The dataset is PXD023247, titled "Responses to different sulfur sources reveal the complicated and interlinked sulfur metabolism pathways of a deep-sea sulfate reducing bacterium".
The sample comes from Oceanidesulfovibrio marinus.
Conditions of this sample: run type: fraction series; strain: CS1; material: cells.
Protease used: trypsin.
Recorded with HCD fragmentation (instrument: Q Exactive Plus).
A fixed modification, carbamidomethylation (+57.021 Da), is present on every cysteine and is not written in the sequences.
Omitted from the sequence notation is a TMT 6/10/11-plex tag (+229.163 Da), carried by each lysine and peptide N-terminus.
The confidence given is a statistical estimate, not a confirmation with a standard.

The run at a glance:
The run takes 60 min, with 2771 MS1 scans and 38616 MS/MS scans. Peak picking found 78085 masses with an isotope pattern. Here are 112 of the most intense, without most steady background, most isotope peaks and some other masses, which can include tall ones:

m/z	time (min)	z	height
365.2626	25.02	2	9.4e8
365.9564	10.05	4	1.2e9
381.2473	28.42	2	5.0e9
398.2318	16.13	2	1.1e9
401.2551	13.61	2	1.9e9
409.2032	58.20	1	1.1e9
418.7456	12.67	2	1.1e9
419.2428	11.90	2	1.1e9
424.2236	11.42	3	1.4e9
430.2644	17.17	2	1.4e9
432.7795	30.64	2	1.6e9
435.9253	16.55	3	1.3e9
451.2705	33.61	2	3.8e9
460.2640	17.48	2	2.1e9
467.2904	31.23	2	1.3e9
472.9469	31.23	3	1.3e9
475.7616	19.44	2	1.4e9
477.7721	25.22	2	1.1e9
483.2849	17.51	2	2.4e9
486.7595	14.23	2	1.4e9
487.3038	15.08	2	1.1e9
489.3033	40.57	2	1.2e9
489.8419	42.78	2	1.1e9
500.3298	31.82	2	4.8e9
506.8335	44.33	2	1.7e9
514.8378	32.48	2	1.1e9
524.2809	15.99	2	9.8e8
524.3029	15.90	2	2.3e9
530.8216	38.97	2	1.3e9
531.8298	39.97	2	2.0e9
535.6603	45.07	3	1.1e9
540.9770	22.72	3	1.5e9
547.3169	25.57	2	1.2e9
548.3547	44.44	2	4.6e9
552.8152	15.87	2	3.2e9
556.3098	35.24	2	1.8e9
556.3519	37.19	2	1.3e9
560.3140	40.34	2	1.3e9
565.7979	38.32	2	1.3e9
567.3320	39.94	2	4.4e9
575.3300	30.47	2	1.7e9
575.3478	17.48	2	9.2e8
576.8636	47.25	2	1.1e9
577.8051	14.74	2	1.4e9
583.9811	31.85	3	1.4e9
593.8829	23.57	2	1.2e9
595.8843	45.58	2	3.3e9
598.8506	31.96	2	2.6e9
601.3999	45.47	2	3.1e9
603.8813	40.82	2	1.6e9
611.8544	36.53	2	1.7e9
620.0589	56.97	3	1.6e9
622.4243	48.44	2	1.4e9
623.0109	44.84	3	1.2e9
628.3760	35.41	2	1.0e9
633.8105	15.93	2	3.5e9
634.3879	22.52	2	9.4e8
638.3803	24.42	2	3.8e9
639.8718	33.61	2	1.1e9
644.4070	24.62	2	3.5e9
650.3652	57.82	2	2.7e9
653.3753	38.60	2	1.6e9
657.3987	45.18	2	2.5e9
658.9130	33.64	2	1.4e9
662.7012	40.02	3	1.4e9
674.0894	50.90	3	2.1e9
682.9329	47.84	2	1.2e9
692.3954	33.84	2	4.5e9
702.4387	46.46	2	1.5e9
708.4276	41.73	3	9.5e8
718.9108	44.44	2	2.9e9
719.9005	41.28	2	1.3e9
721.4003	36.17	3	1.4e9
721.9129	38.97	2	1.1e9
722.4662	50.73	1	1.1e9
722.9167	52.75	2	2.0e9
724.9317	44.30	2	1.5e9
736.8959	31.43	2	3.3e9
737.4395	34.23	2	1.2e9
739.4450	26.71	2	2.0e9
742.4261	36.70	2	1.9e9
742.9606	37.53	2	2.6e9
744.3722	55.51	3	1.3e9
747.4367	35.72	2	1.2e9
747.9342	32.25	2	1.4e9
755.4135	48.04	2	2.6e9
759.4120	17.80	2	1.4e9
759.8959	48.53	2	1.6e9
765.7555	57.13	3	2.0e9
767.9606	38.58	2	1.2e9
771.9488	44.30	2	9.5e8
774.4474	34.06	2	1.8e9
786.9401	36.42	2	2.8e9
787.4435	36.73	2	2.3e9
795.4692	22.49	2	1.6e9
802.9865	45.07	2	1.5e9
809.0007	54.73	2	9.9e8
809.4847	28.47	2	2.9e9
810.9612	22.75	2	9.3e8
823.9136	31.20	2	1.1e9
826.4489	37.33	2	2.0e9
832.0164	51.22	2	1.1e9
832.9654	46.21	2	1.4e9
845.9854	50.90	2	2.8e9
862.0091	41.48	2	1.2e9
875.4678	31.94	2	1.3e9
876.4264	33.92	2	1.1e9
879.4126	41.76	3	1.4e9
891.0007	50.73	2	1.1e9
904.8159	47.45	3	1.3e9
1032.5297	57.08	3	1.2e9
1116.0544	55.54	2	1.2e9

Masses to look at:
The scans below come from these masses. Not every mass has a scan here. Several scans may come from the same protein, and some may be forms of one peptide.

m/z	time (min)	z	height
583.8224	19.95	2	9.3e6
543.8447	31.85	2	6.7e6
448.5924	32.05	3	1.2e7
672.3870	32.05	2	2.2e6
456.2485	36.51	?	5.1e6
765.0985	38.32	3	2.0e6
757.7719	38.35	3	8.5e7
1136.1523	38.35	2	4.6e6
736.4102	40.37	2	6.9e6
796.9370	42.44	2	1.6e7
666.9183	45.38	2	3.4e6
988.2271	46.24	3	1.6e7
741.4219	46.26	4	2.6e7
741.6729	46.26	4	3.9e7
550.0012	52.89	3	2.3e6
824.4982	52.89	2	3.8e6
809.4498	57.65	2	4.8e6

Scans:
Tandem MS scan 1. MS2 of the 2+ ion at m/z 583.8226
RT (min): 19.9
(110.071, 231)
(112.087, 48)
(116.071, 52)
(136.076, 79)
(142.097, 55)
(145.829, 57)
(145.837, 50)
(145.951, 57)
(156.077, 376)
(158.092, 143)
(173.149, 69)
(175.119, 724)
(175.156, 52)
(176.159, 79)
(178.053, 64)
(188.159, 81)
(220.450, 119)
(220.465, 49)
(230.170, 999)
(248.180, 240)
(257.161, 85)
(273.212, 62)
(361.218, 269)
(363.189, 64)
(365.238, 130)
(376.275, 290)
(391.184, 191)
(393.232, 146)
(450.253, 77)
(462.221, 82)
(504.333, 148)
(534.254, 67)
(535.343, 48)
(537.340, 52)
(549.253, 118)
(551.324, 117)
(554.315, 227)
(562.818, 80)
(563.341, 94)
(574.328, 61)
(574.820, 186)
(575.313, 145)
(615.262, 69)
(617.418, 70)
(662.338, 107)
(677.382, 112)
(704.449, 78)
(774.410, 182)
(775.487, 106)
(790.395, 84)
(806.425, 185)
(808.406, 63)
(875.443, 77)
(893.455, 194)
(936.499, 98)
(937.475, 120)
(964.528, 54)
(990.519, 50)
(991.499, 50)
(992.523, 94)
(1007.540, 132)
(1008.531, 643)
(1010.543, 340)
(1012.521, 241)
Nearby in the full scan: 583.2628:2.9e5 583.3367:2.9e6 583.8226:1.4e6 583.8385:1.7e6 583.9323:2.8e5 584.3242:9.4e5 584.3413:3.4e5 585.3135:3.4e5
First choice: YGINESVR (0.99)
Matched peaks:
(110.071, 231) n/a
(112.087, 48) immonium R-NH3
(116.071, 52) n/a
(136.076, 79) immonium Y
(142.097, 55) n/a
(145.829, 57) n/a
(145.837, 50) n/a
(145.951, 57) n/a
(156.077, 376) n/a
(158.092, 143) y1-NH3
(173.149, 69) n/a
(175.119, 724) y1
(175.156, 52) n/a
(176.159, 79) n/a
(178.053, 64) n/a
(188.159, 81) n/a
(220.450, 119) n/a
(220.465, 49) n/a
(230.170, 999) cleaved tag
(248.180, 240) n/a
(257.161, 85) y2-NH3
(273.212, 62) n/a
(361.218, 269) y3
(363.189, 64) n/a
(365.238, 130) a1
(376.275, 290) n/a
(391.184, 191) n/a
(393.232, 146) b1
(450.253, 77) b2
(462.221, 82) n/a
(504.333, 148) n/a
(534.254, 67) n/a
(535.343, 48) a3
(537.340, 52) n/a
(549.253, 118) n/a
(551.324, 117) n/a
(554.315, 227) n/a
(562.818, 80) n/a
(563.341, 94) b3
(574.328, 61) n/a
(574.820, 186) parent-H2O++
(575.313, 145) parent-NH3++
(615.262, 69) n/a
(617.418, 70) n/a
(662.338, 107) n/a
(677.382, 112) b4
(704.449, 78) n/a
(774.410, 182) y7
(775.487, 106) n/a
(790.395, 84) n/a
(806.425, 185) b5
(808.406, 63) n/a
(875.443, 77) b6-H2O
(893.455, 194) b6
(936.499, 98) n/a
(937.475, 120) n/a
(964.528, 54) a7
(990.519, 50) n/a
(991.499, 50) n/a
(992.523, 94) b7
(1007.540, 132) n/a
(1008.531, 643) n/a
(1010.543, 340) n/a
(1012.521, 241) n/a

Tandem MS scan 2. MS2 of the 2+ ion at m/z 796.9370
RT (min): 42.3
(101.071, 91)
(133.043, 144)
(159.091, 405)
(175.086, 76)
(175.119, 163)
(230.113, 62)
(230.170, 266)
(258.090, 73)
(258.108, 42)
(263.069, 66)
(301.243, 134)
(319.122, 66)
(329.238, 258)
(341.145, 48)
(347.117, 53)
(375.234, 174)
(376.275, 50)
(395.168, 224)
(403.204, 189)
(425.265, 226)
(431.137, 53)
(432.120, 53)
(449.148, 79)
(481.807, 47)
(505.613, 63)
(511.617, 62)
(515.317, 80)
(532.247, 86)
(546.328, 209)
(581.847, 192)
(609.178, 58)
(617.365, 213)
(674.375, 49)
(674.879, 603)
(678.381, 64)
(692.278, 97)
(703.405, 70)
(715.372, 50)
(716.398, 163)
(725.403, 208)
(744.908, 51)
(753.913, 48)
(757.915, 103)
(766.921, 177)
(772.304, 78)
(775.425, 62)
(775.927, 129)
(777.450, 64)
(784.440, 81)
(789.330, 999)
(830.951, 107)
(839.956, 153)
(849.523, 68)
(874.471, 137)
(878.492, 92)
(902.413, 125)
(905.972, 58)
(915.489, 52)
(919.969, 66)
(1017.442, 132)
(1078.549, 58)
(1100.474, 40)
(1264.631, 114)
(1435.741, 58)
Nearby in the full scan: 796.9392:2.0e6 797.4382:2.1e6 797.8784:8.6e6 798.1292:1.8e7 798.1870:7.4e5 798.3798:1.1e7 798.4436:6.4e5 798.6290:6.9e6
First choice: VWYVTPQDISR (0.99)
Matched peaks:
(101.071, 91) immonium Q
(133.043, 144) n/a
(159.091, 405) immonium W
(175.086, 76) n/a
(175.119, 163) y1
(230.113, 62) n/a
(230.170, 266) cleaved tag
(258.090, 73) n/a
(258.108, 42) n/a
(263.069, 66) n/a
(301.243, 134) a1
(319.122, 66) n/a
(329.238, 258) b1
(341.145, 48) internal PQD
(347.117, 53) n/a
(375.234, 174) y3
(376.275, 50) n/a
(395.168, 224) n/a
(403.204, 189) n/a
(425.265, 226) n/a
(431.137, 53) n/a
(432.120, 53) n/a
(449.148, 79) n/a
(481.807, 47) n/a
(505.613, 63) n/a
(511.617, 62) n/a
(515.317, 80) b2
(532.247, 86) n/a
(546.328, 209) n/a
(581.847, 192) n/a
(609.178, 58) n/a
(617.365, 213) n/a
(674.375, 49) n/a
(674.879, 603) n/a
(678.381, 64) b3
(692.278, 97) n/a
(703.405, 70) n/a
(715.372, 50) y6
(716.398, 163) n/a
(725.403, 208) n/a
(744.908, 51) n/a
(753.913, 48) n/a
(757.915, 103) n/a
(766.921, 177) n/a
(772.304, 78) n/a
(775.425, 62) n/a
(775.927, 129) n/a
(777.450, 64) b4
(784.440, 81) n/a
(789.330, 999) n/a
(830.951, 107) n/a
(839.956, 153) n/a
(849.523, 68) n/a
(874.471, 137) n/a
(878.492, 92) b5
(902.413, 125) n/a
(905.972, 58) n/a
(915.489, 52) y8
(919.969, 66) n/a
(1017.442, 132) n/a
(1078.549, 58) y9
(1100.474, 40) n/a
(1264.631, 114) y10
(1435.741, 58) n/a

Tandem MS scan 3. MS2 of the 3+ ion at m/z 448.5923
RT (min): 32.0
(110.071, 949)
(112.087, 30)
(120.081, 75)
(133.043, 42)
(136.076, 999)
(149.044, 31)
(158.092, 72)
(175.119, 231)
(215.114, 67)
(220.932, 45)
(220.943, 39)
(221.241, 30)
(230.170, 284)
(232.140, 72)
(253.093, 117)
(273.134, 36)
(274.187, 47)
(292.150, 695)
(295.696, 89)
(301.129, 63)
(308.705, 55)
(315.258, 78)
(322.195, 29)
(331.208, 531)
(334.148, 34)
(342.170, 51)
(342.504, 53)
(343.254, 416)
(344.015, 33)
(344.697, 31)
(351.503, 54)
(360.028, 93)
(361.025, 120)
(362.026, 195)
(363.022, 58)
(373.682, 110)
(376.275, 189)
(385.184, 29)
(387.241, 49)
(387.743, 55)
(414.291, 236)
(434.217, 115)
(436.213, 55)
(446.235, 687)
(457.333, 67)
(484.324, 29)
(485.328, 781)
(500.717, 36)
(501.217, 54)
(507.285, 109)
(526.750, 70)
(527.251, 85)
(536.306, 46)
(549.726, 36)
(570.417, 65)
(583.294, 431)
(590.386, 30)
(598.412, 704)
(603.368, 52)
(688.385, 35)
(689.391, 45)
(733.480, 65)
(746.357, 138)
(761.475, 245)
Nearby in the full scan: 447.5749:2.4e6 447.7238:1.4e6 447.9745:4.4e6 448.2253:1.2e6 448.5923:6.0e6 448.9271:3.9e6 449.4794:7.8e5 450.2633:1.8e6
First choice: LAALYHDVGR (0.99)
Matched peaks:
(110.071, 949) immonium H
(112.087, 30) immonium R-NH3
(120.081, 75) n/a
(133.043, 42) n/a
(136.076, 999) immonium Y
(149.044, 31) n/a
(158.092, 72) y1-NH3
(175.119, 231) y1
(215.114, 67) y2-NH3
(220.932, 45) n/a
(220.943, 39) n/a
(221.241, 30) n/a
(230.170, 284) cleaved tag
(232.140, 72) y2
(253.093, 117) internal HD
(273.134, 36) internal YH-CO
(274.187, 47) n/a
(292.150, 695) y5++
(295.696, 89) n/a
(301.129, 63) internal YH
(308.705, 55) n/a
(315.258, 78) a1
(322.195, 29) n/a
(331.208, 531) y3
(334.148, 34) n/a
(342.170, 51) n/a
(342.504, 53) n/a
(343.254, 416) b1
(344.015, 33) n/a
(344.697, 31) n/a
(351.503, 54) n/a
(360.028, 93) n/a
(361.025, 120) n/a
(362.026, 195) n/a
(363.022, 58) n/a
(373.682, 110) y6++
(376.275, 189) n/a
(385.184, 29) n/a
(387.241, 49) n/a
(387.743, 55) n/a
(414.291, 236) b2
(434.217, 115) n/a
(436.213, 55) n/a
(446.235, 687) y4
(457.333, 67) a3
(484.324, 29) n/a
(485.328, 781) b3
(500.717, 36) n/a
(501.217, 54) n/a
(507.285, 109) b7++
(526.750, 70) n/a
(527.251, 85) n/a
(536.306, 46) n/a
(549.726, 36) n/a
(570.417, 65) a4
(583.294, 431) y5
(590.386, 30) n/a
(598.412, 704) b4
(603.368, 52) n/a
(688.385, 35) n/a
(689.391, 45) n/a
(733.480, 65) a5
(746.357, 138) y6
(761.475, 245) b5

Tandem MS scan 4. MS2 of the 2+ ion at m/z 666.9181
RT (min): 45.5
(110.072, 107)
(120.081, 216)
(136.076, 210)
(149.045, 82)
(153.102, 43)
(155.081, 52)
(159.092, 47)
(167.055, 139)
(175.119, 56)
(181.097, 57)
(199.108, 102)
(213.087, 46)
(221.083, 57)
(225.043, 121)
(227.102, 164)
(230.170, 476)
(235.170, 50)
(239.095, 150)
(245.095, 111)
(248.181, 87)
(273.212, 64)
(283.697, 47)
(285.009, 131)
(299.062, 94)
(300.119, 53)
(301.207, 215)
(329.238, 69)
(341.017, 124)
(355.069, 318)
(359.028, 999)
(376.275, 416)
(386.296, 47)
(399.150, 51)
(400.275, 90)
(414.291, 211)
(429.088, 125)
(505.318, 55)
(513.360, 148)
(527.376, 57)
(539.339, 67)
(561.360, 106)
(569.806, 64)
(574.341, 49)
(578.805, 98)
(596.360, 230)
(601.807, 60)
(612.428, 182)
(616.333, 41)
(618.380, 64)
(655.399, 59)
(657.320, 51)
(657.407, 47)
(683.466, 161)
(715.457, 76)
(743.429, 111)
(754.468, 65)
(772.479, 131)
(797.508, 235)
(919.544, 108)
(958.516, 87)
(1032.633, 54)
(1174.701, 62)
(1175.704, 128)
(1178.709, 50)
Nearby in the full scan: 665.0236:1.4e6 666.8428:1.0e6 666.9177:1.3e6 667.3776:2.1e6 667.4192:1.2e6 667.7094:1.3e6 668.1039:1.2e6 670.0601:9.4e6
First choice: ALFGPLEK (0.99)
Matched peaks:
(110.072, 107) n/a
(120.081, 216) immonium F
(136.076, 210) n/a
(149.045, 82) n/a
(153.102, 43) n/a
(155.081, 52) n/a
(159.092, 47) n/a
(167.055, 139) n/a
(175.119, 56) n/a
(181.097, 57) n/a
(199.108, 102) n/a
(213.087, 46) n/a
(221.083, 57) n/a
(225.043, 121) n/a
(227.102, 164) n/a
(230.170, 476) cleaved tag
(235.170, 50) n/a
(239.095, 150) n/a
(245.095, 111) n/a
(248.181, 87) n/a
(273.212, 64) a1
(283.697, 47) n/a
(285.009, 131) n/a
(299.062, 94) n/a
(300.119, 53) n/a
(301.207, 215) b1
(329.238, 69) n/a
(341.017, 124) n/a
(355.069, 318) n/a
(359.028, 999) n/a
(376.275, 416) y1
(386.296, 47) a2
(399.150, 51) n/a
(400.275, 90) n/a
(414.291, 211) b2
(429.088, 125) n/a
(505.318, 55) y2
(513.360, 148) n/a
(527.376, 57) n/a
(539.339, 67) n/a
(561.360, 106) b3
(569.806, 64) n/a
(574.341, 49) n/a
(578.805, 98) n/a
(596.360, 230) n/a
(601.807, 60) n/a
(612.428, 182) n/a
(616.333, 41) n/a
(618.380, 64) b4
(655.399, 59) n/a
(657.320, 51) n/a
(657.407, 47) n/a
(683.466, 161) n/a
(715.457, 76) y4
(743.429, 111) n/a
(754.468, 65) y5-H2O
(772.479, 131) y5
(797.508, 235) n/a
(919.544, 108) y6
(958.516, 87) n/a
(1032.633, 54) y7
(1174.701, 62) n/a
(1175.704, 128) n/a
(1178.709, 50) n/a

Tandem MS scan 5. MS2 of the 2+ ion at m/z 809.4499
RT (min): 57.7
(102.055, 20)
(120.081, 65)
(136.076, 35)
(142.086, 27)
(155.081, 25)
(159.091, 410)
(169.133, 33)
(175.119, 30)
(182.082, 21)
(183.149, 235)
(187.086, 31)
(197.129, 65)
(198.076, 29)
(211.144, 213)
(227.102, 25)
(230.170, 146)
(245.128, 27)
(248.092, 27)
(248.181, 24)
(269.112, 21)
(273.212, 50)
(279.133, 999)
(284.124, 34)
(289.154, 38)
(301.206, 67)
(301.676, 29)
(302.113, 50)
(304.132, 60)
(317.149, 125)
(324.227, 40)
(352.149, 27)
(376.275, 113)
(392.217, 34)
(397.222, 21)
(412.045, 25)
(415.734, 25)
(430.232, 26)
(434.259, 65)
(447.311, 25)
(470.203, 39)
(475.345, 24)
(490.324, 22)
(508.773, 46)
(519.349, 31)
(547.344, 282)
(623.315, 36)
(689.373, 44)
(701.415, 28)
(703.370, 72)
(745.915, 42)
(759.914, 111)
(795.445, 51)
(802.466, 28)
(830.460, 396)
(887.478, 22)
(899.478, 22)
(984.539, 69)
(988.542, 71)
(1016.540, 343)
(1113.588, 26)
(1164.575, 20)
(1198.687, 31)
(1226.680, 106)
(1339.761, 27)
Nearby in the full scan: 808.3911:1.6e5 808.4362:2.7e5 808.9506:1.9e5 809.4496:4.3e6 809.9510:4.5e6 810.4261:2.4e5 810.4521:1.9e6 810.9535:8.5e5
First choice: GFLPGEWPIIPY (0.99)
Matched peaks:
(102.055, 20) immonium E
(120.081, 65) immonium F
(136.076, 35) immonium Y
(142.086, 27) n/a
(155.081, 25) internal PG
(159.091, 410) immonium W
(169.133, 33) n/a
(175.119, 30) n/a
(182.082, 21) y1
(183.149, 235) internal LP-CO
(187.086, 31) n/a
(197.129, 65) n/a
(198.076, 29) n/a
(211.144, 213) internal LP
(227.102, 25) n/a
(230.170, 146) cleaved tag
(245.128, 27) n/a
(248.092, 27) n/a
(248.181, 24) n/a
(269.112, 21) n/a
(273.212, 50) n/a
(279.133, 999) y2
(284.124, 34) internal PGE
(289.154, 38) n/a
(301.206, 67) n/a
(301.676, 29) n/a
(302.113, 50) n/a
(304.132, 60) n/a
(317.149, 125) n/a
(324.227, 40) internal PII
(352.149, 27) n/a
(376.275, 113) n/a
(392.217, 34) y3
(397.222, 21) internal WPI
(412.045, 25) n/a
(415.734, 25) n/a
(430.232, 26) n/a
(434.259, 65) b2
(447.311, 25) n/a
(470.203, 39) internal PGEW
(475.345, 24) n/a
(490.324, 22) n/a
(508.773, 46) n/a
(519.349, 31) a3
(547.344, 282) b3
(623.315, 36) n/a
(689.373, 44) n/a
(701.415, 28) b5
(703.370, 72) n/a
(745.915, 42) n/a
(759.914, 111) n/a
(795.445, 51) n/a
(802.466, 28) a6
(830.460, 396) b6
(887.478, 22) n/a
(899.478, 22) n/a
(984.539, 69) n/a
(988.542, 71) a7
(1016.540, 343) b7
(1113.588, 26) b8
(1164.575, 20) n/a
(1198.687, 31) a9
(1226.680, 106) b9
(1339.761, 27) b10

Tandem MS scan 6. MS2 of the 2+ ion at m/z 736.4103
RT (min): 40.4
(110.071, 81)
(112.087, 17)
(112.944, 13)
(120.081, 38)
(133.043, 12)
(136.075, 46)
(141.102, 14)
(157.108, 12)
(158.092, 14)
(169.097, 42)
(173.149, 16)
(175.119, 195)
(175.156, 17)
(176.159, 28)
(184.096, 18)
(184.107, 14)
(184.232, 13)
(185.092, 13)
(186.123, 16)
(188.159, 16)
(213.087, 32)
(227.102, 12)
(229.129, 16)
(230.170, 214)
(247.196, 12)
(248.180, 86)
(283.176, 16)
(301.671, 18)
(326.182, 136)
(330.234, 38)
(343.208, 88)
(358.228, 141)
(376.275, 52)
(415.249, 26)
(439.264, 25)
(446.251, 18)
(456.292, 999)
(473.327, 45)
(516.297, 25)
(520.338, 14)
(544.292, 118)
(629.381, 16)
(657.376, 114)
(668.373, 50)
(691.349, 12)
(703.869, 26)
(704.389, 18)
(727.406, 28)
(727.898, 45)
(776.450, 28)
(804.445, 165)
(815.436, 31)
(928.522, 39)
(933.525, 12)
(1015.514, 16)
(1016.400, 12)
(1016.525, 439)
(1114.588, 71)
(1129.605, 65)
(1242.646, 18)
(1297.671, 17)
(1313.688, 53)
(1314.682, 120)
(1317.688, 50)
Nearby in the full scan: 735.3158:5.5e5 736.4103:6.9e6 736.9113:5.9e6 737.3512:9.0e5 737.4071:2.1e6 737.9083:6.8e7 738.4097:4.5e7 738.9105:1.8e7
First choice: QGELFPDLPAR (0.99)
Matched peaks:
(110.071, 81) n/a
(112.087, 17) immonium R-NH3
(112.944, 13) n/a
(120.081, 38) immonium F
(133.043, 12) n/a
(136.075, 46) n/a
(141.102, 14) internal PA-CO
(157.108, 12) y1-H2O
(158.092, 14) y1-NH3
(169.097, 42) internal PA
(173.149, 16) n/a
(175.119, 195) y1
(175.156, 17) n/a
(176.159, 28) n/a
(184.096, 18) n/a
(184.107, 14) n/a
(184.232, 13) n/a
(185.092, 13) internal PD-CO
(186.123, 16) n/a
(188.159, 16) n/a
(213.087, 32) internal PD
(227.102, 12) n/a
(229.129, 16) y2-NH3
(230.170, 214) cleaved tag
(247.196, 12) n/a
(248.180, 86) n/a
(283.176, 16) n/a
(301.671, 18) n/a
(326.182, 136) y3-NH3
(330.234, 38) a1
(343.208, 88) y3
(358.228, 141) b1
(376.275, 52) n/a
(415.249, 26) b2
(439.264, 25) y4-NH3
(446.251, 18) n/a
(456.292, 999) y4
(473.327, 45) n/a
(516.297, 25) a3
(520.338, 14) n/a
(544.292, 118) b3
(629.381, 16) a4
(657.376, 114) b4
(668.373, 50) y6
(691.349, 12) n/a
(703.869, 26) n/a
(704.389, 18) n/a
(727.406, 28) parent-H2O++
(727.898, 45) parent-NH3++
(776.450, 28) a5
(804.445, 165) b5
(815.436, 31) y7
(928.522, 39) y8
(933.525, 12) n/a
(1015.514, 16) n/a
(1016.400, 12) n/a
(1016.525, 439) b7
(1114.588, 71) y10
(1129.605, 65) b8
(1242.646, 18) n/a
(1297.671, 17) n/a
(1313.688, 53) n/a
(1314.682, 120) n/a
(1317.688, 50) n/a

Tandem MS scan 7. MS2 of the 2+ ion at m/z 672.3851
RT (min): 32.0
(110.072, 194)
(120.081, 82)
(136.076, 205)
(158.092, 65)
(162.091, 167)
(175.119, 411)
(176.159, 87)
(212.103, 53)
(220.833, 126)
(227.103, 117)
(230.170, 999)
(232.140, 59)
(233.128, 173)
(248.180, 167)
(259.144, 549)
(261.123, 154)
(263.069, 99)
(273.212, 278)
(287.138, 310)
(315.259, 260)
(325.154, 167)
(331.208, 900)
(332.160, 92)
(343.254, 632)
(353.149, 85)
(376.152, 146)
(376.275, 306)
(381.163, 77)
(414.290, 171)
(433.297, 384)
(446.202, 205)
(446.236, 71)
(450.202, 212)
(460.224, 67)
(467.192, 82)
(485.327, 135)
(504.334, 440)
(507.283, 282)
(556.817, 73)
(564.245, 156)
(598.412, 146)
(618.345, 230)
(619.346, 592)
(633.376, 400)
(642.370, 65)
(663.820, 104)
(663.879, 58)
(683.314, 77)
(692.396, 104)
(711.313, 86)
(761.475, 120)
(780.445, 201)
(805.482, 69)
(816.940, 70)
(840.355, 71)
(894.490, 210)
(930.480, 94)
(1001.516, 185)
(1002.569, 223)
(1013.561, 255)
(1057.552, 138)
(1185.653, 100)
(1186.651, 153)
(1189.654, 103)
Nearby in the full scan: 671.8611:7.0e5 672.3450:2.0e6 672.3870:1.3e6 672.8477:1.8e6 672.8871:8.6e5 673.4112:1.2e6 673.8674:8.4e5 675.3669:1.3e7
The same neutral mass as scan 3, at another charge and at about the same time. Shared peaks include that scan's b3, b4, b5, b7++, y1, y2, y3 and y4.
First choice: LAALYHDVGR (0.99)
Matched peaks:
(110.072, 194) immonium H
(120.081, 82) n/a
(136.076, 205) immonium Y
(158.092, 65) y1-NH3
(162.091, 167) n/a
(175.119, 411) y1
(176.159, 87) n/a
(212.103, 53) n/a
(220.833, 126) n/a
(227.103, 117) n/a
(230.170, 999) cleaved tag
(232.140, 59) y2
(233.128, 173) n/a
(248.180, 167) n/a
(259.144, 549) n/a
(261.123, 154) n/a
(263.069, 99) n/a
(273.212, 278) n/a
(287.138, 310) n/a
(315.259, 260) a1
(325.154, 167) n/a
(331.208, 900) y3
(332.160, 92) n/a
(343.254, 632) b1
(353.149, 85) n/a
(376.152, 146) n/a
(376.275, 306) n/a
(381.163, 77) n/a
(414.290, 171) b2
(433.297, 384) n/a
(446.202, 205) n/a
(446.236, 71) y4
(450.202, 212) n/a
(460.224, 67) n/a
(467.192, 82) n/a
(485.327, 135) b3
(504.334, 440) n/a
(507.283, 282) b7++
(556.817, 73) b8++
(564.245, 156) n/a
(598.412, 146) b4
(618.345, 230) n/a
(619.346, 592) n/a
(633.376, 400) n/a
(642.370, 65) n/a
(663.820, 104) n/a
(663.879, 58) n/a
(683.314, 77) n/a
(692.396, 104) n/a
(711.313, 86) n/a
(761.475, 120) b5
(780.445, 201) n/a
(805.482, 69) n/a
(816.940, 70) n/a
(840.355, 71) n/a
(894.490, 210) n/a
(930.480, 94) y8
(1001.516, 185) y9
(1002.569, 223) n/a
(1013.561, 255) b7
(1057.552, 138) n/a
(1185.653, 100) n/a
(1186.651, 153) n/a
(1189.654, 103) n/a

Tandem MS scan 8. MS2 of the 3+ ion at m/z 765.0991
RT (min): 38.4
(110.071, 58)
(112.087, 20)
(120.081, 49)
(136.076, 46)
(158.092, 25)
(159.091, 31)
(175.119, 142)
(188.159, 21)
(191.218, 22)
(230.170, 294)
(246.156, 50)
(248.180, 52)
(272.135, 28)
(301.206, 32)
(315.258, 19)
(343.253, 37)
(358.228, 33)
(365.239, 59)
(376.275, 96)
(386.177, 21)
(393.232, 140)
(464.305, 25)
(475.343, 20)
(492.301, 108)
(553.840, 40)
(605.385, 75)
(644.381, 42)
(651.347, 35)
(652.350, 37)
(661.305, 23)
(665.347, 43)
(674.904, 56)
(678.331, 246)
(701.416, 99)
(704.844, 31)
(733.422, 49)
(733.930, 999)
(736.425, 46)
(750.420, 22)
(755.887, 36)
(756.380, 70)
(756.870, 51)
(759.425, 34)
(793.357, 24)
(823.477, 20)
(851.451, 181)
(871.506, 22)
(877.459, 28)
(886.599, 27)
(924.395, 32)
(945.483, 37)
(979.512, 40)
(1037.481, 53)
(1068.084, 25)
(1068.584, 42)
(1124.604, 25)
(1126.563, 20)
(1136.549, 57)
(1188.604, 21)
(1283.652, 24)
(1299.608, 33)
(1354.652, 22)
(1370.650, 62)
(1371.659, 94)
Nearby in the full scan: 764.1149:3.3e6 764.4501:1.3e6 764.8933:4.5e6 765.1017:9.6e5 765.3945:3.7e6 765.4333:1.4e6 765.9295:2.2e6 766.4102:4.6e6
First choice: QTAAASADIEAQPITVVK with a sodium ion in place of a proton (+21.982 Da) (unlocalised) (0.35)
Matched peaks:
(110.071, 58) n/a
(112.087, 20) n/a
(120.081, 49) n/a
(136.076, 46) n/a
(158.092, 25) n/a
(159.091, 31) n/a
(175.119, 142) n/a
(188.159, 21) n/a
(191.218, 22) n/a
(230.170, 294) cleaved tag
(246.156, 50) n/a
(248.180, 52) n/a
(272.135, 28) n/a
(301.206, 32) n/a
(315.258, 19) n/a
(343.253, 37) n/a
(358.228, 33) b1
(365.239, 59) n/a
(376.275, 96) y1
(386.177, 21) n/a
(393.232, 140) n/a
(464.305, 25) n/a
(475.343, 20) y2
(492.301, 108) n/a
(553.840, 40) n/a
(605.385, 75) n/a
(644.381, 42) n/a
(651.347, 35) n/a
(652.350, 37) n/a
(661.305, 23) n/a
(665.347, 43) n/a
(674.904, 56) y10++
(678.331, 246) n/a
(701.416, 99) n/a
(704.844, 31) n/a
(733.422, 49) n/a
(733.930, 999) n/a
(736.425, 46) n/a
(750.420, 22) n/a
(755.887, 36) n/a
(756.380, 70) n/a
(756.870, 51) n/a
(759.425, 34) b6
(793.357, 24) n/a
(823.477, 20) n/a
(851.451, 181) n/a
(871.506, 22) n/a
(877.459, 28) n/a
(886.599, 27) n/a
(924.395, 32) n/a
(945.483, 37) b8
(979.512, 40) n/a
(1037.481, 53) n/a
(1068.084, 25) n/a
(1068.584, 42) n/a
(1124.604, 25) n/a
(1126.563, 20) n/a
(1136.549, 57) n/a
(1188.604, 21) n/a
(1283.652, 24) n/a
(1299.608, 33) n/a
(1354.652, 22) n/a
(1370.650, 62) n/a
(1371.659, 94) n/a

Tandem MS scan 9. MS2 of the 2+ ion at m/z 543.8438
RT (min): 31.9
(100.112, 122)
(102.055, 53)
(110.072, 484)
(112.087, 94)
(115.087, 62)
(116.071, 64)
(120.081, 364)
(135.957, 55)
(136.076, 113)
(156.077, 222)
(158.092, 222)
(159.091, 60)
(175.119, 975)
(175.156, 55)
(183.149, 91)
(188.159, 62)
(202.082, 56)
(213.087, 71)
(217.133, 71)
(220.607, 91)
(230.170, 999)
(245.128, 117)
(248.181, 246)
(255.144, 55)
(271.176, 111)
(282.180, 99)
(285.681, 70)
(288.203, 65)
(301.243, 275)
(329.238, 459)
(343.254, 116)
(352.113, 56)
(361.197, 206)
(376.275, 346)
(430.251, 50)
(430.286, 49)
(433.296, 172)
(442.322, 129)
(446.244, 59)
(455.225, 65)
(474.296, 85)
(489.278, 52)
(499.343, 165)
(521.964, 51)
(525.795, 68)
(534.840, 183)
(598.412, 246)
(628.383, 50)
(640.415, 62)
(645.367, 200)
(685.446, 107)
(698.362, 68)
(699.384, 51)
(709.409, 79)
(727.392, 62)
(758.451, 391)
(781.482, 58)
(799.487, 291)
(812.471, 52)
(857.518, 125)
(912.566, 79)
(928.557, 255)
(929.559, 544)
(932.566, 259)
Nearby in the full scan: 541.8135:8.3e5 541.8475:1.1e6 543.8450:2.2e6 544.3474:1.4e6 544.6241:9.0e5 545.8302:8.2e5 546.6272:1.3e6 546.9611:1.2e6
First choice: VLGVSNLR (0.99)
Matched peaks:
(100.112, 122) n/a
(102.055, 53) n/a
(110.072, 484) n/a
(112.087, 94) immonium R-NH3
(115.087, 62) n/a
(116.071, 64) n/a
(120.081, 364) n/a
(135.957, 55) n/a
(136.076, 113) n/a
(156.077, 222) n/a
(158.092, 222) y1-NH3
(159.091, 60) n/a
(175.119, 975) y1
(175.156, 55) n/a
(183.149, 91) n/a
(188.159, 62) n/a
(202.082, 56) n/a
(213.087, 71) n/a
(217.133, 71) n/a
(220.607, 91) n/a
(230.170, 999) cleaved tag
(245.128, 117) n/a
(248.181, 246) n/a
(255.144, 55) n/a
(271.176, 111) y2-NH3
(282.180, 99) n/a
(285.681, 70) n/a
(288.203, 65) y2
(301.243, 275) a1
(329.238, 459) b1
(343.254, 116) n/a
(352.113, 56) n/a
(361.197, 206) n/a
(376.275, 346) n/a
(430.251, 50) n/a
(430.286, 49) n/a
(433.296, 172) n/a
(442.322, 129) b2
(446.244, 59) n/a
(455.225, 65) n/a
(474.296, 85) n/a
(489.278, 52) y4
(499.343, 165) b3
(521.964, 51) n/a
(525.795, 68) n/a
(534.840, 183) parent-H2O++
(598.412, 246) b4
(628.383, 50) n/a
(640.415, 62) n/a
(645.367, 200) y6
(685.446, 107) b5
(698.362, 68) n/a
(699.384, 51) n/a
(709.409, 79) n/a
(727.392, 62) n/a
(758.451, 391) y7
(781.482, 58) b6-H2O
(799.487, 291) b6
(812.471, 52) n/a
(857.518, 125) n/a
(912.566, 79) b7
(928.557, 255) n/a
(929.559, 544) n/a
(932.566, 259) n/a

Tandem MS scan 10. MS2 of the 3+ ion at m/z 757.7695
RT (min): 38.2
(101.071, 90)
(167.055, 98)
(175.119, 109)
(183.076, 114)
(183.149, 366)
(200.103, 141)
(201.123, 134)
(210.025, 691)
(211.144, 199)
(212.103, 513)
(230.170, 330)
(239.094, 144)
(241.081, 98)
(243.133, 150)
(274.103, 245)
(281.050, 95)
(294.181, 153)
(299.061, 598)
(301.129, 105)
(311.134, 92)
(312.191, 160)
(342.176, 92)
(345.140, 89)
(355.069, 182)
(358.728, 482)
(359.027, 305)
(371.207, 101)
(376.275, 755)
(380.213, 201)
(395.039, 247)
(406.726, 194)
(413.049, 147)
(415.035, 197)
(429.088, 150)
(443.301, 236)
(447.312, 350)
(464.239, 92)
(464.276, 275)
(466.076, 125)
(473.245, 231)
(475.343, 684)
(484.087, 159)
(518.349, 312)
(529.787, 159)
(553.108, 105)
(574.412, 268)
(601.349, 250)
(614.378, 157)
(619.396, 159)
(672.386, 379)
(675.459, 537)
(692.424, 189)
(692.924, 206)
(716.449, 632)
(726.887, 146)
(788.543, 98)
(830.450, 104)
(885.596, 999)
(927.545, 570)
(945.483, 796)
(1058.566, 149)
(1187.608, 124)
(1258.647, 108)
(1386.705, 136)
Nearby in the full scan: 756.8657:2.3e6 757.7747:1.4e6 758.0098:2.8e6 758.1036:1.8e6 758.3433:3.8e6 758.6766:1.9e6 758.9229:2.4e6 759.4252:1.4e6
First choice: QTAAASADIEAQPITVVK (0.99)
Matched peaks:
(101.071, 90) immonium Q
(167.055, 98) n/a
(175.119, 109) n/a
(183.076, 114) n/a
(183.149, 366) n/a
(200.103, 141) n/a
(201.123, 134) n/a
(210.025, 691) n/a
(211.144, 199) n/a
(212.103, 513) n/a
(230.170, 330) cleaved tag
(239.094, 144) n/a
(241.081, 98) n/a
(243.133, 150) n/a
(274.103, 245) internal SAD
(281.050, 95) n/a
(294.181, 153) internal PIT-H2O
(299.061, 598) n/a
(301.129, 105) n/a
(311.134, 92) n/a
(312.191, 160) internal PIT
(342.176, 92) n/a
(345.140, 89) internal ASAD
(355.069, 182) n/a
(358.728, 482) n/a
(359.027, 305) n/a
(371.207, 101) n/a
(376.275, 755) y1
(380.213, 201) n/a
(395.039, 247) n/a
(406.726, 194) n/a
(413.049, 147) n/a
(415.035, 197) n/a
(429.088, 150) n/a
(443.301, 236) y6++
(447.312, 350) n/a
(464.239, 92) n/a
(464.276, 275) n/a
(466.076, 125) n/a
(473.245, 231) n/a
(475.343, 684) y2
(484.087, 159) n/a
(518.349, 312) n/a
(529.787, 159) n/a
(553.108, 105) n/a
(574.412, 268) y3
(601.349, 250) b4
(614.378, 157) n/a
(619.396, 159) n/a
(672.386, 379) b5
(675.459, 537) y4
(692.424, 189) n/a
(692.924, 206) n/a
(716.449, 632) n/a
(726.887, 146) n/a
(788.543, 98) y5
(830.450, 104) b7
(885.596, 999) y6
(927.545, 570) n/a
(945.483, 796) b8
(1058.566, 149) b9
(1187.608, 124) b10
(1258.647, 108) b11
(1386.705, 136) b12

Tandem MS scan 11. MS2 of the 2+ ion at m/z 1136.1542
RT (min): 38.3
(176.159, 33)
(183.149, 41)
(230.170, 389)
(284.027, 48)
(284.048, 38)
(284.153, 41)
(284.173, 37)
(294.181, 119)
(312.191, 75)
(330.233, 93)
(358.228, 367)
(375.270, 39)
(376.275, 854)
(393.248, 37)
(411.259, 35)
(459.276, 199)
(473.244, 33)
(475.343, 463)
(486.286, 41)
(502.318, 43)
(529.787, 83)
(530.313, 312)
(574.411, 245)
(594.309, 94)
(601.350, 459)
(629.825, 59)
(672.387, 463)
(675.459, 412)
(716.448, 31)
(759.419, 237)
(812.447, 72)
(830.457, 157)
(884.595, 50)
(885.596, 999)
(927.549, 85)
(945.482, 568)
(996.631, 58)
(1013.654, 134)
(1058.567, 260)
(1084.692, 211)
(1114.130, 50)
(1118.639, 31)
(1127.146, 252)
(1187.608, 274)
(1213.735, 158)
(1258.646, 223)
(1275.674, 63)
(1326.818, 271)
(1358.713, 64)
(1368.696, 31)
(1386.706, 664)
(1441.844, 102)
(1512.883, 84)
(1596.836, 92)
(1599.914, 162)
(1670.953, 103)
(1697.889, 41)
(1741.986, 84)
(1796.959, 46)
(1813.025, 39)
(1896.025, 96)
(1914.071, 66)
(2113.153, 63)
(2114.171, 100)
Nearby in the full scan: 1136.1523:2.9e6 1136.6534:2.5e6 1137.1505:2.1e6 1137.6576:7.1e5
The same neutral mass as scan 10, at another charge and at about the same time. Shared peaks include that scan's b10, b11, b12, y1, y2, y3, y4 and y6.
First choice: QTAAASADIEAQPITVVK (0.99)
Matched peaks:
(176.159, 33) n/a
(183.149, 41) n/a
(230.170, 389) cleaved tag
(284.027, 48) n/a
(284.048, 38) n/a
(284.153, 41) n/a
(284.173, 37) n/a
(294.181, 119) internal PIT-H2O
(312.191, 75) internal PIT
(330.233, 93) a1
(358.228, 367) b1
(375.270, 39) n/a
(376.275, 854) y1
(393.248, 37) n/a
(411.259, 35) internal PITV
(459.276, 199) b2
(473.244, 33) n/a
(475.343, 463) y2
(486.286, 41) n/a
(502.318, 43) a3
(529.787, 83) n/a
(530.313, 312) b3
(574.411, 245) y3
(594.309, 94) n/a
(601.350, 459) b4
(629.825, 59) n/a
(672.387, 463) b5
(675.459, 412) y4
(716.448, 31) n/a
(759.419, 237) b6
(812.447, 72) b7-H2O
(830.457, 157) b7
(884.595, 50) n/a
(885.596, 999) y6
(927.549, 85) n/a
(945.482, 568) b8
(996.631, 58) y7-NH3
(1013.654, 134) y7
(1058.567, 260) b9
(1084.692, 211) y8
(1114.130, 50) n/a
(1118.639, 31) n/a
(1127.146, 252) parent-H2O++
(1187.608, 274) b10
(1213.735, 158) y9
(1258.646, 223) b11
(1275.674, 63) n/a
(1326.818, 271) y10
(1358.713, 64) a12
(1368.696, 31) b12-H2O
(1386.706, 664) b12
(1441.844, 102) y11
(1512.883, 84) y12
(1596.836, 92) b14
(1599.914, 162) y13
(1670.953, 103) y14
(1697.889, 41) b15
(1741.986, 84) y15
(1796.959, 46) b16
(1813.025, 39) y16
(1896.025, 96) b17
(1914.071, 66) y17
(2113.153, 63) n/a
(2114.171, 100) n/a

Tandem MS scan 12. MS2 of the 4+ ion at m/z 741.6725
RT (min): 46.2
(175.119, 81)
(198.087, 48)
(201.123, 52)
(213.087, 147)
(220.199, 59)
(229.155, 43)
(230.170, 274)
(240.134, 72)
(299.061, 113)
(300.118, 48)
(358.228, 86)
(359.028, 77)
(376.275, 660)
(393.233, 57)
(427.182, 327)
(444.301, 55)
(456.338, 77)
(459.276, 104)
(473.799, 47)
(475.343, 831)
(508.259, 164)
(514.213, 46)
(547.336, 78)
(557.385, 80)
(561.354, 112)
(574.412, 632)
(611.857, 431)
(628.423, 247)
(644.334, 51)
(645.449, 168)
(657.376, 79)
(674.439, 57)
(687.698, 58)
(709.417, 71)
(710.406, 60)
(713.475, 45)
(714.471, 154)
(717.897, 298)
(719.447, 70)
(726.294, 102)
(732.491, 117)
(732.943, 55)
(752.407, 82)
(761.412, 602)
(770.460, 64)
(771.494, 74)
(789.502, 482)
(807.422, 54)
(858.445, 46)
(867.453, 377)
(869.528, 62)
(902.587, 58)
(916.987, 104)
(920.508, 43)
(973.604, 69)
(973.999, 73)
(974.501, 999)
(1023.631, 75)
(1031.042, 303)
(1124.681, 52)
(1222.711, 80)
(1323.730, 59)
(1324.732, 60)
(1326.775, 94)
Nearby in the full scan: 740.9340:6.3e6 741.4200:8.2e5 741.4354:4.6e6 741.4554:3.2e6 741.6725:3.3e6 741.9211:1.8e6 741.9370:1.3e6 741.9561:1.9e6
First choice: YKETIEPDSPDVDLIGSAVVK picked at isotope +1 (0.99)
Matched peaks:
(175.119, 81) n/a
(198.087, 48) n/a
(201.123, 52) n/a
(213.087, 147) internal PD
(220.199, 59) n/a
(229.155, 43) n/a
(230.170, 274) cleaved tag
(240.134, 72) n/a
(299.061, 113) n/a
(300.118, 48) internal PDS
(358.228, 86) y5-NH3++
(359.028, 77) n/a
(376.275, 660) y1
(393.233, 57) b1
(427.182, 327) internal PDVD
(444.301, 55) n/a
(456.338, 77) n/a
(459.276, 104) n/a
(473.799, 47) n/a
(475.343, 831) y2
(508.259, 164) n/a
(514.213, 46) n/a
(547.336, 78) b5++
(557.385, 80) y3-NH3
(561.354, 112) n/a
(574.412, 632) y3
(611.857, 431) b6++
(628.423, 247) y4-NH3
(644.334, 51) n/a
(645.449, 168) y4
(657.376, 79) n/a
(674.439, 57) n/a
(687.698, 58) n/a
(709.417, 71) n/a
(710.406, 60) n/a
(713.475, 45) n/a
(714.471, 154) y5-H2O
(717.897, 298) b8++
(719.447, 70) n/a
(726.294, 102) n/a
(732.491, 117) n/a
(732.943, 55) n/a
(752.407, 82) b9-H2O++
(761.412, 602) b9++
(770.460, 64) n/a
(771.494, 74) y6-H2O
(789.502, 482) y6
(807.422, 54) n/a
(858.445, 46) b11-H2O++
(867.453, 377) b11++
(869.528, 62) n/a
(902.587, 58) y7
(916.987, 104) b12++
(920.508, 43) n/a
(973.604, 69) n/a
(973.999, 73) n/a
(974.501, 999) b13++
(1023.631, 75) n/a
(1031.042, 303) b14++
(1124.681, 52) n/a
(1222.711, 80) b6
(1323.730, 59) n/a
(1324.732, 60) n/a
(1326.775, 94) y11-H2O

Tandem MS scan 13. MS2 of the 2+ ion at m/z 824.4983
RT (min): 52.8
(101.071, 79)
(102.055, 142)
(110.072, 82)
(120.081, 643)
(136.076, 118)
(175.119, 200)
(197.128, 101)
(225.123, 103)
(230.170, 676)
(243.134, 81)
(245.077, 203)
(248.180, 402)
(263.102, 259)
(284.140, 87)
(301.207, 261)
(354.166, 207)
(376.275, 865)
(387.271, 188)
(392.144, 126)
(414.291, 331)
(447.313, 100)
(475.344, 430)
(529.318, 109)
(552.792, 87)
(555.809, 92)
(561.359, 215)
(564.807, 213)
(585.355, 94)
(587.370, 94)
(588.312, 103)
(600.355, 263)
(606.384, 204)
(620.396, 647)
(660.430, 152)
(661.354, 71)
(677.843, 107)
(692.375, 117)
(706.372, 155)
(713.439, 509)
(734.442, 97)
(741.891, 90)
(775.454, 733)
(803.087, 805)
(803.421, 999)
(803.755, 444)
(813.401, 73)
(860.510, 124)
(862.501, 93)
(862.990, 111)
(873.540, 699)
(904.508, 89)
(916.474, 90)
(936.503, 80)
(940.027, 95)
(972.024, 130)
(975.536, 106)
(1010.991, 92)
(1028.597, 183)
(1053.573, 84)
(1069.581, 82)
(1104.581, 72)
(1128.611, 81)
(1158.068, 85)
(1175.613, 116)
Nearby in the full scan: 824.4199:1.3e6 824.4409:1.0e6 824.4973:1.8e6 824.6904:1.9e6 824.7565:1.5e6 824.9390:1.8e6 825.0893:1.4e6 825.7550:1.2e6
First choice: AIFVDPGVPFK (0.99)
Matched peaks:
(101.071, 79) n/a
(102.055, 142) n/a
(110.072, 82) n/a
(120.081, 643) immonium F
(136.076, 118) n/a
(175.119, 200) n/a
(197.128, 101) n/a
(225.123, 103) n/a
(230.170, 676) cleaved tag
(243.134, 81) n/a
(245.077, 203) n/a
(248.180, 402) n/a
(263.102, 259) n/a
(284.140, 87) n/a
(301.207, 261) b1
(354.166, 207) n/a
(376.275, 865) y1
(387.271, 188) n/a
(392.144, 126) n/a
(414.291, 331) b2
(447.313, 100) n/a
(475.344, 430) n/a
(529.318, 109) n/a
(552.792, 87) n/a
(555.809, 92) n/a
(561.359, 215) b3
(564.807, 213) n/a
(585.355, 94) n/a
(587.370, 94) n/a
(588.312, 103) n/a
(600.355, 263) n/a
(606.384, 204) n/a
(620.396, 647) y3
(660.430, 152) b4
(661.354, 71) n/a
(677.843, 107) n/a
(692.375, 117) n/a
(706.372, 155) n/a
(713.439, 509) n/a
(734.442, 97) n/a
(741.891, 90) n/a
(775.454, 733) b5
(803.087, 805) n/a
(803.421, 999) n/a
(803.755, 444) n/a
(813.401, 73) n/a
(860.510, 124) n/a
(862.501, 93) n/a
(862.990, 111) n/a
(873.540, 699) y6
(904.508, 89) n/a
(916.474, 90) n/a
(936.503, 80) n/a
(940.027, 95) n/a
(972.024, 130) n/a
(975.536, 106) n/a
(1010.991, 92) n/a
(1028.597, 183) b8
(1053.573, 84) n/a
(1069.581, 82) n/a
(1104.581, 72) n/a
(1128.611, 81) n/a
(1158.068, 85) n/a
(1175.613, 116) n/a

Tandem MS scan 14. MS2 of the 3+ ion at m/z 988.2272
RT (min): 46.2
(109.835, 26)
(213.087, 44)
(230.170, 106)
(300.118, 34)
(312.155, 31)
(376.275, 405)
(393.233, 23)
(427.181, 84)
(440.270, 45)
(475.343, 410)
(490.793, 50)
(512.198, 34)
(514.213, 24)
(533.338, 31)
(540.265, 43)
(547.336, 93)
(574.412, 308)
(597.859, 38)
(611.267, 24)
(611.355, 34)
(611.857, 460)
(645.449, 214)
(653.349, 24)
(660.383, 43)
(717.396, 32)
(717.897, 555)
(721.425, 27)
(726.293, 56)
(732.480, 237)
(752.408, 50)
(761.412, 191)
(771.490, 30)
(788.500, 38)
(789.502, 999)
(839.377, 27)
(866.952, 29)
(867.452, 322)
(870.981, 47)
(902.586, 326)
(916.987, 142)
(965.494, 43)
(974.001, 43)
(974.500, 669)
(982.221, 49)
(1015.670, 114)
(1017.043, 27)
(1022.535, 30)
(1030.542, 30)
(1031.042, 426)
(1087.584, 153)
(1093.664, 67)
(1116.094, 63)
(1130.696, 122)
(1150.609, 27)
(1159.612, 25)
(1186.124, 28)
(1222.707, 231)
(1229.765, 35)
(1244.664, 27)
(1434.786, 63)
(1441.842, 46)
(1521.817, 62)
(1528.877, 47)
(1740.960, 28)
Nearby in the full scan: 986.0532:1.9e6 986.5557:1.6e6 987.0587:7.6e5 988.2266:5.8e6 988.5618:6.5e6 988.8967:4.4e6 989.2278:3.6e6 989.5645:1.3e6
First choice: YKETIEPDSPDVDLIGSAVVK (0.99)
Matched peaks:
(109.835, 26) n/a
(213.087, 44) internal PD
(230.170, 106) cleaved tag
(300.118, 34) internal PDS
(312.155, 31) internal PDV
(376.275, 405) y1
(393.233, 23) b1
(427.181, 84) internal PDVD
(440.270, 45) b3++
(475.343, 410) y2
(490.793, 50) b4++
(512.198, 34) internal PDSPD
(514.213, 24) n/a
(533.338, 31) n/a
(540.265, 43) internal PDVDL
(547.336, 93) b5++
(574.412, 308) y3
(597.859, 38) n/a
(611.267, 24) internal PDSPDV
(611.355, 34) n/a
(611.857, 460) b6++
(645.449, 214) y4
(653.349, 24) internal PDVDLI
(660.383, 43) b7++
(717.396, 32) n/a
(717.897, 555) b8++
(721.425, 27) y12++
(726.293, 56) n/a
(732.480, 237) y5
(752.408, 50) b9-H2O++
(761.412, 191) b9++
(771.490, 30) y6-H2O
(788.500, 38) n/a
(789.502, 999) y6
(839.377, 27) n/a
(866.952, 29) n/a
(867.452, 322) b11++
(870.981, 47) y15++
(902.586, 326) y7
(916.987, 142) b12++
(965.494, 43) b13-H2O++
(974.001, 43) n/a
(974.500, 669) b13++
(982.221, 49) parent-H2O+++
(1015.670, 114) y8
(1017.043, 27) n/a
(1022.535, 30) b14-NH3++
(1030.542, 30) n/a
(1031.042, 426) b14++
(1087.584, 153) b15++
(1093.664, 67) b5
(1116.094, 63) b16++
(1130.696, 122) y9
(1150.609, 27) b17-H2O++
(1159.612, 25) b17++
(1186.124, 28) b18-H2O++
(1222.707, 231) b6
(1229.765, 35) y10
(1244.664, 27) b19++
(1434.786, 63) b8
(1441.842, 46) y12
(1521.817, 62) b9
(1528.877, 47) y13
(1740.960, 28) y15

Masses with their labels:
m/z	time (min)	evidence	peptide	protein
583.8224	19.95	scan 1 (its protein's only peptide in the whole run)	YGINESVR	HD domain-containing protein (A0A6P1ZFM1) (rests on one peptide)
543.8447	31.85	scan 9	VLGVSNLR	FtsX-like permease family protein (A0ABX6NA86)
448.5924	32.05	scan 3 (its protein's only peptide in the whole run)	LAALYHDVGR	HD domain-containing protein (A0ABX6ND55) (rests on one peptide)
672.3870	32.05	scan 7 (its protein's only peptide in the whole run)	LAALYHDVGR	HD domain-containing protein (A0ABX6ND55) (rests on one peptide)
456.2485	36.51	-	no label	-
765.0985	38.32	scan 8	QTAAASADIEAQPITVVK + a sodium ion in place of a proton (+21.982 Da) (site open) (only a guess)	yidC, if the peptide is right
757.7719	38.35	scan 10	QTAAASADIEAQPITVVK	yidC
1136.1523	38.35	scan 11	QTAAASADIEAQPITVVK	yidC
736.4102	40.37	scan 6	QGELFPDLPAR	FtsX-like permease family protein (A0ABX6NA86)
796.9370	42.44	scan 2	VWYVTPQDISR	FtsX-like permease family protein (A0ABX6NA86)
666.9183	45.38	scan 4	ALFGPLEK	FtsX-like permease family protein (A0ABX6NA86)
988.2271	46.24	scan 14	YKETIEPDSPDVDLIGSAVVK	yidC
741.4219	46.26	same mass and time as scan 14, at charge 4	YKETIEPDSPDVDLIGSAVVK	yidC
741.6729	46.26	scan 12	YKETIEPDSPDVDLIGSAVVK picked at isotope +1	yidC
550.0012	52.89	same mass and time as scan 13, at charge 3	AIFVDPGVPFK	FtsX-like permease family protein (A0ABX6NA86)
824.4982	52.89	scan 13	AIFVDPGVPFK	FtsX-like permease family protein (A0ABX6NA86)
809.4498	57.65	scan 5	GFLPGEWPIIPY	FtsX-like permease family protein (A0ABX6NA86)

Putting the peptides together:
- Scans 2, 4, 5, 6, 9 and 13: 6 peptides of FtsX-like permease family protein (E8L03_00580, A0ABX6NA86). These scans cover residues 215-222, 641-651, 782-792, 818-829, 1023-1030 and 1108-1118 of its 1636 residues.
- Scans 10, 11, 12 and 14: 2 peptides of Membrane protein insertase YidC (yidC, A0A6P1ZLU5). These scans cover residues 54-71 and 101-121 of its 549 residues. Scan 8 may belong here too.